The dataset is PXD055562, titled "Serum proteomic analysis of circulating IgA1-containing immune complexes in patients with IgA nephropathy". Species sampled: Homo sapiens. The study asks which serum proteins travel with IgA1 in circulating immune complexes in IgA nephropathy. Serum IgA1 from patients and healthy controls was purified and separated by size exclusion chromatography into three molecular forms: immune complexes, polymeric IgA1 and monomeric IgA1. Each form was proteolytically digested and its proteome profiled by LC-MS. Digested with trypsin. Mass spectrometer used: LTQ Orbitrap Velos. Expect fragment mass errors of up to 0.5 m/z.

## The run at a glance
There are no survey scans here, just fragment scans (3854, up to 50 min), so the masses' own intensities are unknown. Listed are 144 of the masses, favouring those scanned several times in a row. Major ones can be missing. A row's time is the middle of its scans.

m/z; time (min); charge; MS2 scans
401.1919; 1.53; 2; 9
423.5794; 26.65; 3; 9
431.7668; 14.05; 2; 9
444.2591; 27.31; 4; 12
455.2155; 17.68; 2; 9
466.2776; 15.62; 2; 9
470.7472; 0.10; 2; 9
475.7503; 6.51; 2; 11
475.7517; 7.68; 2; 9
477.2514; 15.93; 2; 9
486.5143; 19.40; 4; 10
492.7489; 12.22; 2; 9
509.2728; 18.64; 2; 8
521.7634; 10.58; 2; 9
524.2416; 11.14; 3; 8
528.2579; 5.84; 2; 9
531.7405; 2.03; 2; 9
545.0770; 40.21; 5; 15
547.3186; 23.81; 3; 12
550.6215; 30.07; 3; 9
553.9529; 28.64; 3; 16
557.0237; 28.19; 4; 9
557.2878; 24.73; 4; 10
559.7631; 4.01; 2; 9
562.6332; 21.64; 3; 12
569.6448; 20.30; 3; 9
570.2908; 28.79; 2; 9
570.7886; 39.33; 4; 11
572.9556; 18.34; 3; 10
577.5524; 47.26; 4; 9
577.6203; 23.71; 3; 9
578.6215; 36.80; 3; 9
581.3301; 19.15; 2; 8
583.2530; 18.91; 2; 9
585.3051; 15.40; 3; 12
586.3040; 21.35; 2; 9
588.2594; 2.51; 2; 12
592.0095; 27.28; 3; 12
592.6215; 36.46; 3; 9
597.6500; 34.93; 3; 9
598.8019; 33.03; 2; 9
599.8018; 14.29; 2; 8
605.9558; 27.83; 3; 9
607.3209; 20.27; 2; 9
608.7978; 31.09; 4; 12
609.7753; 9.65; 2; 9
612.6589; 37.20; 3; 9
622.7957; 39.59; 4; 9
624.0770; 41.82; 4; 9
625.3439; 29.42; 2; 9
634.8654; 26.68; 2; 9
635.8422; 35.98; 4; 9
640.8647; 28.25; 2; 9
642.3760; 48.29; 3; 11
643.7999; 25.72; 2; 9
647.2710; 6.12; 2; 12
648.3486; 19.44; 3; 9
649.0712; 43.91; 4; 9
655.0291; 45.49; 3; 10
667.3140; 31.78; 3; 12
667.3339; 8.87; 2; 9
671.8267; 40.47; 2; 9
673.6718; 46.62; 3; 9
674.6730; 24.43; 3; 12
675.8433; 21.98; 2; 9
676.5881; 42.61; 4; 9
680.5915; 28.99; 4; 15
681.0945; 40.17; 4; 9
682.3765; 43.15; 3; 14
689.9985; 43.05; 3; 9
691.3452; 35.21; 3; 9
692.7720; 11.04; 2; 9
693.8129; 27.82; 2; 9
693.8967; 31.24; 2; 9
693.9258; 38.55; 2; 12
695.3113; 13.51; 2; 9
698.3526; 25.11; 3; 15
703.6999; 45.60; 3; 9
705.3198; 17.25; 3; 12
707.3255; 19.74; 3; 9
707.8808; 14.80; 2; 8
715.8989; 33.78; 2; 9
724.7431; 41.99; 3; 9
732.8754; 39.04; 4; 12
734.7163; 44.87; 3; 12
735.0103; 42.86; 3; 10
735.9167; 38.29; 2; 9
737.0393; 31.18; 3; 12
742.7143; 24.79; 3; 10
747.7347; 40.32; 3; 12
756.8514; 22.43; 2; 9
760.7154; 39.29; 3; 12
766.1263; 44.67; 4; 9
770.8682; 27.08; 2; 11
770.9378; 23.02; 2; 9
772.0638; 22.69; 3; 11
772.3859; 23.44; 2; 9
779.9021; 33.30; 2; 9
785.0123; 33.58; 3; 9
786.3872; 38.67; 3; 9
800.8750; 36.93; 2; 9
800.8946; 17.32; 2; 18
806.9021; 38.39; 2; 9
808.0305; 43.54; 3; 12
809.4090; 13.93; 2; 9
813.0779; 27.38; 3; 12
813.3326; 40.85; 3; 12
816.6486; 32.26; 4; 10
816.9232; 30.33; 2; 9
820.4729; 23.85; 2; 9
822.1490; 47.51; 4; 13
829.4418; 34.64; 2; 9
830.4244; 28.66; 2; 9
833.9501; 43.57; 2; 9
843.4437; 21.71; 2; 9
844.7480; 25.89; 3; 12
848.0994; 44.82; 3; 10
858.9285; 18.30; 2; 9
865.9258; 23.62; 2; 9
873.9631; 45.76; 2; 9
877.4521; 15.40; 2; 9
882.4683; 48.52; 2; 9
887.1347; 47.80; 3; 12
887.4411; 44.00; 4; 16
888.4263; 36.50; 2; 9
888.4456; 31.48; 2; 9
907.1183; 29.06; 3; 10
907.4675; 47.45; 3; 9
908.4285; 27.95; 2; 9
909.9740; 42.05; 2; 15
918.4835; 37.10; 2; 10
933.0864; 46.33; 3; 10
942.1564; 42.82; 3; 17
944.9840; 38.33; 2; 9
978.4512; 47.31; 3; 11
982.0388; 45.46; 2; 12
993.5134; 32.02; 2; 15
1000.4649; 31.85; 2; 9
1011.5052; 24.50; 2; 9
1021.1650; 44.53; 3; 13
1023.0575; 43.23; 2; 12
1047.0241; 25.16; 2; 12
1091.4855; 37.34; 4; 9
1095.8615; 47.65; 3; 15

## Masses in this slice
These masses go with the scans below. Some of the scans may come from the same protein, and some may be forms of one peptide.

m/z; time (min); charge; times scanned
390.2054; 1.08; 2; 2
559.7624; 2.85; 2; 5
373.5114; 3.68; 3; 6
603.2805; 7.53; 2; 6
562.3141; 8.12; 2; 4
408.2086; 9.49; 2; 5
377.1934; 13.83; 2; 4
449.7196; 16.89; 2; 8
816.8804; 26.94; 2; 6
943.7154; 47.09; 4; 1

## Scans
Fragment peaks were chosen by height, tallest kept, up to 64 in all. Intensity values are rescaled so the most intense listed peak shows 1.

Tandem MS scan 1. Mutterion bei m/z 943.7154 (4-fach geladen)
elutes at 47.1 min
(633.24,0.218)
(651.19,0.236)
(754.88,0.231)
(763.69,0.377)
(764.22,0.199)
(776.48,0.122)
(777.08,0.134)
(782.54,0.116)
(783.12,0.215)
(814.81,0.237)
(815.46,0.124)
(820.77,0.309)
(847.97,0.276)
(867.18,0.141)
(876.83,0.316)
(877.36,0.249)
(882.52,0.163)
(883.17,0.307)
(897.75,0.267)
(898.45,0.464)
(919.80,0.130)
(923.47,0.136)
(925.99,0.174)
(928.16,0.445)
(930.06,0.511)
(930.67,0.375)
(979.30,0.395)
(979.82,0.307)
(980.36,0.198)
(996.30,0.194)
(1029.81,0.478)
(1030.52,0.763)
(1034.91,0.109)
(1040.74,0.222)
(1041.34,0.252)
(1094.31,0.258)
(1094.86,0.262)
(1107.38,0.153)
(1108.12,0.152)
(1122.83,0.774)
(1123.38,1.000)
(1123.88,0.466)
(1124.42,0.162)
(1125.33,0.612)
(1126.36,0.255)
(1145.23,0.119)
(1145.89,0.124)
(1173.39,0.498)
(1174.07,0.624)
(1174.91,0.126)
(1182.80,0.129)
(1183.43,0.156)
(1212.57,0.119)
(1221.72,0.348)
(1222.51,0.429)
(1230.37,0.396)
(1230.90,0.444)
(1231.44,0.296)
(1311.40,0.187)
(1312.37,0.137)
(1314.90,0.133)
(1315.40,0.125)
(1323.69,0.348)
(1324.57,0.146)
Annotation: -
Ranked matches: unassigned

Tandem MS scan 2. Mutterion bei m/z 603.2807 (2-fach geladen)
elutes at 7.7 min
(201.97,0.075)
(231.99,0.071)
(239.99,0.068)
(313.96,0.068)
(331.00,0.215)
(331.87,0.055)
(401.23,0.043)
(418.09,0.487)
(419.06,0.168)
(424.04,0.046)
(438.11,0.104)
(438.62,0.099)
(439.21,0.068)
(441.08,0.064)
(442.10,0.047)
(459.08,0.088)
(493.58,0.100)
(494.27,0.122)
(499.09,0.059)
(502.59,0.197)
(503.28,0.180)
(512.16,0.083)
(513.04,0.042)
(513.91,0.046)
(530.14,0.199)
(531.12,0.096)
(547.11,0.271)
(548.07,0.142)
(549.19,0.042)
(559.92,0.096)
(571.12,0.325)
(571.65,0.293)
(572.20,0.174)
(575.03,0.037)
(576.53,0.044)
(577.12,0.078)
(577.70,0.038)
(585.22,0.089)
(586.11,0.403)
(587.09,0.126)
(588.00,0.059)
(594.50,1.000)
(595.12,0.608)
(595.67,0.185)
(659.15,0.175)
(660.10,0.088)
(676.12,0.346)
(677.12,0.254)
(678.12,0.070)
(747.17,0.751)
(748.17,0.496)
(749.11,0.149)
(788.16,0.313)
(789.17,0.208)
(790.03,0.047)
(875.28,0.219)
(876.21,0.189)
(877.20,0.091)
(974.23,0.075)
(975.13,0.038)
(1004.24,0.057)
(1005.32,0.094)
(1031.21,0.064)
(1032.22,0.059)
Annotation:
* 231.99 = y2
* 418.09 = y3
* 547.11 = y4
* 676.12 = y5
* 747.17 = y6
* 875.28 = y7
* 438.11 = y7++
* 1004.24 = y8
* 502.59 = y8++
* 559.92 = y9++
* 201.97 = b2
* 331.00 = b3
* 459.08 = b4
* 530.14 = b5
* 659.15 = b6
* 788.16 = b7
* 974.23 = b8
* 1031.21 = b9
* 313.96 = b3-NH3
* 441.08 = b4-H2O
* 512.16 = b5-H2O
* 594.50 = parent-H2O++
* 595.12 = parent-NH3++
* 419.06 = y3 M+1
* 660.10 = b6 M+1
* 789.17 = b7 M+1
* 975.13 = b8 M+1
Ranked matches:
1) SNEKAEEWGR [99%]
Protein: Serum amyloid A-4 protein (SAA4, P35542)

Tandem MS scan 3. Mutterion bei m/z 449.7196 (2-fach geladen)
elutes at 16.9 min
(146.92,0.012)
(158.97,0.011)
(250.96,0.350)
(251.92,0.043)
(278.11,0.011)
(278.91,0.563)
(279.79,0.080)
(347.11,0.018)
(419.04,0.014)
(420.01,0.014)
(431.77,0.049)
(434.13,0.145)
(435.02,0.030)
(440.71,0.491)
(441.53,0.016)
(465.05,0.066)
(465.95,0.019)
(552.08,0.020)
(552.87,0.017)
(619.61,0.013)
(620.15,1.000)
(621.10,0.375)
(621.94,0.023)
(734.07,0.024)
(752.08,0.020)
Annotation:
* 347.11 = y3
* 434.13 = y4
* 620.15 = y5
* 278.91 = b2
* 465.05 = b3
* 552.08 = b4
* 752.08 = b6
* 734.07 = b6-H2O
* 250.96 = a2
* 440.71 = parent-H2O++
* 158.97 = W immonium
* 435.02 = y4 M+1
* 465.95 = b3 M+1
* 621.10 = y5 M+1
Ranked matches:
1) DYWSTVK [95%]
Protein: Apolipoprotein C-III (APOC3, P02656)

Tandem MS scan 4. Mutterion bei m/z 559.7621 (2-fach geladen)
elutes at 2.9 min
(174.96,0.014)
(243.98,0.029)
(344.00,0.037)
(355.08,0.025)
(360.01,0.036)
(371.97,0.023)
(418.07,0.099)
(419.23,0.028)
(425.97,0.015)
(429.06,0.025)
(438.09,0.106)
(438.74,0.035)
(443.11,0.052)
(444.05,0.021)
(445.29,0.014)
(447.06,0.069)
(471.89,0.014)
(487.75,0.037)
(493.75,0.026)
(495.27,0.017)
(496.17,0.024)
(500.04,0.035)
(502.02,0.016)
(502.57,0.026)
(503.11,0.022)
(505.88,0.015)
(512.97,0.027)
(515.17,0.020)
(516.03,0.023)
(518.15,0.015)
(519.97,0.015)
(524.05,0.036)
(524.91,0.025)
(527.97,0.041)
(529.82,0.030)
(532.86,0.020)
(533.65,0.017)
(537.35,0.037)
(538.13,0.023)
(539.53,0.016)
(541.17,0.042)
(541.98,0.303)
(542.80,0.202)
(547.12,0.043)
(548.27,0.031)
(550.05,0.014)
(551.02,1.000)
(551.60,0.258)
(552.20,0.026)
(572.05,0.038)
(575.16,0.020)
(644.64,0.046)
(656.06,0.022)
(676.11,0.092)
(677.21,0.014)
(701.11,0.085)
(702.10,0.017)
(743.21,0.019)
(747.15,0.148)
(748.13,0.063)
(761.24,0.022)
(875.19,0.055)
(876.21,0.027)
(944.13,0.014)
Relative to scan 2, the neutral mass is about 87.04 Da lighter. The peaks in common include that scan's y3, y4, y5, y6, y7, y7++ and y8++. Shifted by that mass: scan 2's b3 to 243.98 (b2 here), b4 to 371.97 (b3 here), b5 to 443.11 (b4 here), b6 to 572.05 (b5 here), b7 to 701.11 (b6 here).
Annotation:
* 174.96 = y1
* 418.07 = y3
* 547.12 = y4
* 676.11 = y5
* 747.15 = y6
* 875.19 = y7
* 438.09 = y7++
* 502.57 = y8++
* 243.98 = b2
* 371.97 = b3
* 443.11 = b4
* 572.05 = b5
* 701.11 = b6
* 355.08 = b3-NH3
* 344.00 = a3
* 551.02 = parent-H2O++
* 551.60 = parent-NH3++
* 419.23 = y3 M+1
* 444.05 = b4 M+1
* 677.21 = y5 M+1
* 702.10 = b6 M+1
* 748.13 = y6 M+1
* 876.21 = y7 M+1
Ranked matches:
1) NEKAEEWGR [99%]
Protein: Serum amyloid A-4 protein (SAA4, P35542)

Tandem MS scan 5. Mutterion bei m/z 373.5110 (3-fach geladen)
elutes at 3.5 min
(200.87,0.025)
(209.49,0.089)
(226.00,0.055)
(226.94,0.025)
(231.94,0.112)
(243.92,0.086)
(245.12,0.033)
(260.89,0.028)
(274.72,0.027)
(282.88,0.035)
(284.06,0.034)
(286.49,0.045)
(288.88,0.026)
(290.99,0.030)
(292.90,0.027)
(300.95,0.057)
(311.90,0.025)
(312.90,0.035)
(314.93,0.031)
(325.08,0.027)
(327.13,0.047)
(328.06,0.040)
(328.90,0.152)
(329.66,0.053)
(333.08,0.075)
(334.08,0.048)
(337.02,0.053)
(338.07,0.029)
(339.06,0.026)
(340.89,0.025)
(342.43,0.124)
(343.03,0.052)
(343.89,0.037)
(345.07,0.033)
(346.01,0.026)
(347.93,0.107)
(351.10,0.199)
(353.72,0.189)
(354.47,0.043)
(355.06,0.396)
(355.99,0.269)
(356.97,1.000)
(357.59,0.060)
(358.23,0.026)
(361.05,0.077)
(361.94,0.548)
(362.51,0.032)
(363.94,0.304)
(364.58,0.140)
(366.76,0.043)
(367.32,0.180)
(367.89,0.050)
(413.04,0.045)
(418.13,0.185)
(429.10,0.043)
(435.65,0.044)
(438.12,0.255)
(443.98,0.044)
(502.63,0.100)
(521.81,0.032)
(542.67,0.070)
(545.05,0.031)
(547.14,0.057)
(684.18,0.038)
The same neutral mass as scan 4, at another charge. Shared peaks include scan 4's b2, y3, y4, y7++ and y8++.
Annotation:
* 231.94 = y2
* 418.13 = y3
* 209.49 = y3++
* 547.14 = y4
* 438.12 = y7++
* 502.63 = y8++
* 243.92 = b2
* 351.10 = b6++
* 355.06 = b3-NH3
Ranked matches:
1) NEKAEEWGR [95%]
Protein: Serum amyloid A-4 protein (SAA4, P35542)

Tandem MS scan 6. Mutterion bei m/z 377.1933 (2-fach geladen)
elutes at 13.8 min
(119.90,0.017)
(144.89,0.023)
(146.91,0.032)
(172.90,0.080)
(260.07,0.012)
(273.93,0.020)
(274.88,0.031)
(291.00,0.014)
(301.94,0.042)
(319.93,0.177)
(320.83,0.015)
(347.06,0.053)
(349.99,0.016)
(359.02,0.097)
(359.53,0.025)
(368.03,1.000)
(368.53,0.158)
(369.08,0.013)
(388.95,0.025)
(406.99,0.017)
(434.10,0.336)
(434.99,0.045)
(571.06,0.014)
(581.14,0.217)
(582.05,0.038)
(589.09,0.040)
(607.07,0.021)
Annotation:
* 146.91 = y1
* 260.07 = y2
* 347.06 = y3
* 434.10 = y4
* 581.14 = y5
* 172.90 = b2
* 319.93 = b3
* 406.99 = b4
* 607.07 = b6
* 301.94 = b3-H2O
* 388.95 = b4-H2O
* 589.09 = b6-H2O
* 144.89 = a2
* 368.03 = parent-H2O++
* 119.90 = F immonium
* 434.99 = y4 M+1
* 582.05 = y5 M+1
Ranked matches:
1) DGFSSLK [98%]
Protein: Apolipoprotein C-III (APOC3, P02656)

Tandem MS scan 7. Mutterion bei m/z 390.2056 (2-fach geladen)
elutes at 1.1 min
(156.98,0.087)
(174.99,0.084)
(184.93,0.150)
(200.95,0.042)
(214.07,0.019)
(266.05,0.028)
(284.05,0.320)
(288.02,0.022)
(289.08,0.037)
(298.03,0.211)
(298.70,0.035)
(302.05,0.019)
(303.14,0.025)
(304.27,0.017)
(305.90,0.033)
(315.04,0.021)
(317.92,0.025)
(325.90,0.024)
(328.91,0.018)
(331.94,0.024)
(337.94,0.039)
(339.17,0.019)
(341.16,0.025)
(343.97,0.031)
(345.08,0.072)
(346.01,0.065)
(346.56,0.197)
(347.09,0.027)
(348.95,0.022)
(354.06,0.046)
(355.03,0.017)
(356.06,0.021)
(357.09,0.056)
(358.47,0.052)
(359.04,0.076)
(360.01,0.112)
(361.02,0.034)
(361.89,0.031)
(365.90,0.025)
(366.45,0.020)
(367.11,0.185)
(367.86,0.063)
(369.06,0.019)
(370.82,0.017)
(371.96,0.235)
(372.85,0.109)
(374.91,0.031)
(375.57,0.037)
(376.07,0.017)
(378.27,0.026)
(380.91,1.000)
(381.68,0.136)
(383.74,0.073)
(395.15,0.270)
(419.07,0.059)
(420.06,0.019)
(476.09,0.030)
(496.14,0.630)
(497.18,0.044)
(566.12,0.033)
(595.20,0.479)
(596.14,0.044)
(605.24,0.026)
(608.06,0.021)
Annotation:
* 174.99 = y1
* 395.15 = y3
* 496.14 = y4
* 595.20 = y5
* 298.03 = y5++
* 346.56 = y6++
* 184.93 = b2
* 284.05 = b3
* 605.24 = b6
* 266.05 = b3-H2O
* 367.11 = b4-H2O
* 156.98 = a2 or y1-H2O
* 380.91 = parent-H2O++
* 497.18 = y4 M+1
* 596.14 = y5 M+1
Ranked matches:
1) SPVTGYR [99%]
Protein: Fibronectin (FN1, P02751)

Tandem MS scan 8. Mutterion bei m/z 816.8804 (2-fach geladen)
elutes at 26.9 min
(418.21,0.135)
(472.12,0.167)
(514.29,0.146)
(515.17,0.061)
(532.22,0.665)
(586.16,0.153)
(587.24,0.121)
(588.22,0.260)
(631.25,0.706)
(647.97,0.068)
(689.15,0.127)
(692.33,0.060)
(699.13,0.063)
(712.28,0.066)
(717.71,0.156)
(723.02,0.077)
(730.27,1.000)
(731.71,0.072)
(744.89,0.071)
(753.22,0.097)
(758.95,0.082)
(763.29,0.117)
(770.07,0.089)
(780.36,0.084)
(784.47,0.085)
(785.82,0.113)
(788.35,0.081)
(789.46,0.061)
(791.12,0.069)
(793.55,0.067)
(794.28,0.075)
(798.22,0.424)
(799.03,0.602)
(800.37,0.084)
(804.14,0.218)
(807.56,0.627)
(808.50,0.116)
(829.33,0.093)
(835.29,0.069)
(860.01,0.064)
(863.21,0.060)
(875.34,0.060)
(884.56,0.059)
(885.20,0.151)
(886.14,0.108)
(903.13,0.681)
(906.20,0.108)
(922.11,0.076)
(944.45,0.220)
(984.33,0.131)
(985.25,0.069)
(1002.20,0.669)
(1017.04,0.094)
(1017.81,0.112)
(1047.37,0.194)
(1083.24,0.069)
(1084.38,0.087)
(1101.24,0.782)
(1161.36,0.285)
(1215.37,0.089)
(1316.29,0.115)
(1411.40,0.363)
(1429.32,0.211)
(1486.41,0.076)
Annotation:
* 418.21 = y4
* 532.22 = y5
* 631.25 = y6
* 730.27 = y7
* 829.33 = y8
* 944.45 = y9
* 1047.37 = y10
* 1161.36 = y11
* 717.71 = y14++
* 472.12 = b5
* 586.16 = b6
* 689.15 = b7
* 804.14 = b8
* 903.13 = b9
* 1002.20 = b10
* 1101.24 = b11
* 1215.37 = b12
* 1316.29 = b13
* 1429.32 = b14
* 1486.41 = b15
* 514.29 = y5-H2O
* 712.28 = y7-H2O
* 885.20 = b9-H2O
* 984.33 = b10-H2O
* 1083.24 = b11-H2O
* 1084.38 = b11-NH3
* 1411.40 = b14-H2O
* 875.34 = a9
* 807.56 = parent-H2O++
Ranked matches:
1) [Gln->pyro-Glu]-QSSGENCDVVVNTLGK [99%]
Protein: Polymeric immunoglobulin receptor (PIGR, P01833)

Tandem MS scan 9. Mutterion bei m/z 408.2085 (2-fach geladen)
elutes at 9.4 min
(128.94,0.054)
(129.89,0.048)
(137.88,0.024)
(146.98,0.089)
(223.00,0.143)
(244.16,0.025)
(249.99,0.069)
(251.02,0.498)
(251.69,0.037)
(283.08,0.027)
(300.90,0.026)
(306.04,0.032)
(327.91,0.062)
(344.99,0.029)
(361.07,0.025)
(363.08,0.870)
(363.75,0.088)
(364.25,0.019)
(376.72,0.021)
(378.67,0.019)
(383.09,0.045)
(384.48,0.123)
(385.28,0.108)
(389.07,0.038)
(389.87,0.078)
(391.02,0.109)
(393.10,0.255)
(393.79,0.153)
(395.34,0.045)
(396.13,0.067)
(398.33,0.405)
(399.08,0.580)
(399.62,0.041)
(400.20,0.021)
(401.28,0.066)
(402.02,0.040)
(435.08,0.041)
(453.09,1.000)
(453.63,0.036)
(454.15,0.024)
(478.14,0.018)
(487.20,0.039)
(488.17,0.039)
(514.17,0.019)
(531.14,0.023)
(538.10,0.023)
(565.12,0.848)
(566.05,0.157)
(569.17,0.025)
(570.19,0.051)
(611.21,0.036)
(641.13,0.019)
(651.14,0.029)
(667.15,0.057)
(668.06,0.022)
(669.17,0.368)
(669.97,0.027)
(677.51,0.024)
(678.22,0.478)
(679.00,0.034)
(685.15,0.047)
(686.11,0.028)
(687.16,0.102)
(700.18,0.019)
Annotation:
* 146.98 = y1
* 249.99 = y2
* 363.08 = y3
* 478.14 = y4
* 565.12 = y5
* 678.22 = y6
* 251.02 = b2
* 453.09 = b4
* 669.17 = b6
* 128.94 = y1-H2O
* 435.08 = b4-H2O
* 651.14 = b6-H2O
* 223.00 = a2
* 399.08 = parent-H2O++
* 566.05 = y5 M+1
* 669.97 = b6 M+1
Ranked matches:
1) HLSDLCK [99%]
Protein: Immunoglobulin J chain (JCHAIN, P01591)

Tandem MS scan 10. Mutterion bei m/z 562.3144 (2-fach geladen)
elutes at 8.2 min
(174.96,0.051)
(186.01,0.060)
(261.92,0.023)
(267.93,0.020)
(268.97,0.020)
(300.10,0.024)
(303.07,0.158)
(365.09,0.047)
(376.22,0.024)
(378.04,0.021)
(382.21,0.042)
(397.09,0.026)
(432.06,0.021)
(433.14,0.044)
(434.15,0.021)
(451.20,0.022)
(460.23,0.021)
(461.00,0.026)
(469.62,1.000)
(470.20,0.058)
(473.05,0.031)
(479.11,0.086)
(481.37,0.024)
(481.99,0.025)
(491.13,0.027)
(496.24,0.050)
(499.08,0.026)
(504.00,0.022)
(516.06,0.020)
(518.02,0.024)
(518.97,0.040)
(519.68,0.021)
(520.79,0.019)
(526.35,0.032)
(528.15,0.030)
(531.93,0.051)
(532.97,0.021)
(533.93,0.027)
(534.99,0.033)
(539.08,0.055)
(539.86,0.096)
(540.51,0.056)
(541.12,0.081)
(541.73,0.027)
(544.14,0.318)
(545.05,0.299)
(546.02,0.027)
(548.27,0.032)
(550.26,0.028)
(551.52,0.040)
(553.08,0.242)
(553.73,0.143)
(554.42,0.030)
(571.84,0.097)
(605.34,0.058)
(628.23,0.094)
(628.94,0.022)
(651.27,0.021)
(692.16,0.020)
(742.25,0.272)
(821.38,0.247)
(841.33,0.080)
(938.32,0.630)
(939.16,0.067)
Annotation:
* 174.96 = y1
* 303.07 = y2
* 432.06 = y3
* 628.23 = y5
* 742.25 = y6
* 841.33 = y7
* 938.32 = y8
* 469.62 = y8++
* 186.01 = b2
* 382.21 = b4
* 496.24 = b5
* 821.38 = b8
* 365.09 = b4-NH3
* 479.11 = b5-NH3
* 553.08 = parent-H2O++
* 939.16 = y8 M+1
Ranked matches:
1) GKPVNPVEQR [99%]
Protein: Complement C1r subcomponent (C1R, P00736)

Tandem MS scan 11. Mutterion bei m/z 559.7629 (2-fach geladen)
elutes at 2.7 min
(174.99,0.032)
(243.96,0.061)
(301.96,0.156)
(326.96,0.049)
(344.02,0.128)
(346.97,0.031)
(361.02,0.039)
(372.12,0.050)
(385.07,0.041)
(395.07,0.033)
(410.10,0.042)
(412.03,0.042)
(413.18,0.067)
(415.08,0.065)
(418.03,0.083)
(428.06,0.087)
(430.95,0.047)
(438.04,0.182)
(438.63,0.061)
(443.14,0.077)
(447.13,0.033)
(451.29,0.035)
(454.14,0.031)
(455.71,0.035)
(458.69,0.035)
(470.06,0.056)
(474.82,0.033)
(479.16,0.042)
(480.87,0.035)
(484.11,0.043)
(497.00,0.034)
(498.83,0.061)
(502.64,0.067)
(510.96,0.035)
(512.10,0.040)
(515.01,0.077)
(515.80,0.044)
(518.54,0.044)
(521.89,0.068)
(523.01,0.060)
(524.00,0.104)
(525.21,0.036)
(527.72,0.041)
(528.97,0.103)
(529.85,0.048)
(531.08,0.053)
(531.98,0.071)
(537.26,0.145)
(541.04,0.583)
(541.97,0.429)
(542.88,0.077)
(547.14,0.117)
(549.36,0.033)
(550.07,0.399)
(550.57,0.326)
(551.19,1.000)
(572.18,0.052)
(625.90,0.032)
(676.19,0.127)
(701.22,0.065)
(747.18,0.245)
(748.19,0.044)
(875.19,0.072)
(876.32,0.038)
Same neutral mass as scan 5, in a different charge state. Shared peaks include that scan's b2, y3, y4 and y7++.
Annotation:
* 174.99 = y1
* 418.03 = y3
* 547.14 = y4
* 676.19 = y5
* 747.18 = y6
* 438.04 = y7++
* 243.96 = b2
* 372.12 = b3
* 443.14 = b4
* 572.18 = b5
* 701.22 = b6
* 344.02 = a3
* 415.08 = a4
* 550.57 = parent-H2O++
* 748.19 = y6 M+1
Ranked matches:
1) NEKAEEWGR [99%]
Protein: Serum amyloid A-4 protein (SAA4, P35542)

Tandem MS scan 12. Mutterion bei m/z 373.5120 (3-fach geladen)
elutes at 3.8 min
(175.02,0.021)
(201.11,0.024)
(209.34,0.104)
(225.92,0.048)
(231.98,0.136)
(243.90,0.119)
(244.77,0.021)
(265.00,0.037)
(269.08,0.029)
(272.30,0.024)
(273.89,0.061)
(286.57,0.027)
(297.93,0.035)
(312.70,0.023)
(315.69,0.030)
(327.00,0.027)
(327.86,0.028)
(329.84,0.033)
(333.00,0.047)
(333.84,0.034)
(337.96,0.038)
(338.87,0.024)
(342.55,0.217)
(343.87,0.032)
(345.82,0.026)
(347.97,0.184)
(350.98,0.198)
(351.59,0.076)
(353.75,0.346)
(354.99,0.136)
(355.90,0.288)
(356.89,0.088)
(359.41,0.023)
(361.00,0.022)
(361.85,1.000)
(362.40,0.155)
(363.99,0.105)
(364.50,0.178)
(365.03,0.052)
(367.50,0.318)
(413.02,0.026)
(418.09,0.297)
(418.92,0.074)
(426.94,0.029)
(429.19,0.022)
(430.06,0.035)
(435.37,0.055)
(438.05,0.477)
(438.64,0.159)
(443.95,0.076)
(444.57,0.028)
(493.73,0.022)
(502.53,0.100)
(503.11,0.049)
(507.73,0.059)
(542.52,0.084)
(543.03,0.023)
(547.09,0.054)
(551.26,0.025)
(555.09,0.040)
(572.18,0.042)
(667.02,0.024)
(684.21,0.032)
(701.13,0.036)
Same neutral mass as scan 11, in a different charge state. The peaks in common include that scan's b2, b5, b6, y1, y3, y4 and y7++.
Annotation:
* 175.02 = y1
* 231.98 = y2
* 418.09 = y3
* 547.09 = y4
* 438.05 = y7++
* 502.53 = y8++
* 243.90 = b2
* 572.18 = b5
* 701.13 = b6
* 350.98 = b6++
* 342.55 = b6-NH3++ or b6-H2O++
* 367.50 = parent-H2O+++
* 418.92 = y3 M+1
Ranked matches:
1) NEKAEEWGR [99%]
Protein: Serum amyloid A-4 protein (SAA4, P35542)

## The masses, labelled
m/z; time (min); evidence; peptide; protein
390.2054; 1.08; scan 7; SPVTGYR; FN1
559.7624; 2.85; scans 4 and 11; NEKAEEWGR; SAA4
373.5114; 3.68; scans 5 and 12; NEKAEEWGR; SAA4
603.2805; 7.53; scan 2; SNEKAEEWGR; SAA4
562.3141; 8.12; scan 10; GKPVNPVEQR; C1R
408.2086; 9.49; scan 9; HLSDLCK; JCHAIN
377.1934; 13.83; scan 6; DGFSSLK; APOC3
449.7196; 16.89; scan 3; DYWSTVK; APOC3
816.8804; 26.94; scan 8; [Gln->pyro-Glu]-QSSGENCDVVVNTLGK; PIGR
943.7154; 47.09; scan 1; unknown; -

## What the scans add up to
- Scans 2, 4, 5, 11 and 12: 2 peptides of Serum amyloid A-4 protein (SAA4, P35542). These scans cover residues 104-113 of its 130 residues.
- Scans 3 and 6: 2 peptides of Apolipoprotein C-III (APOC3, P02656). These scans cover residues 65-78 of its 99 residues.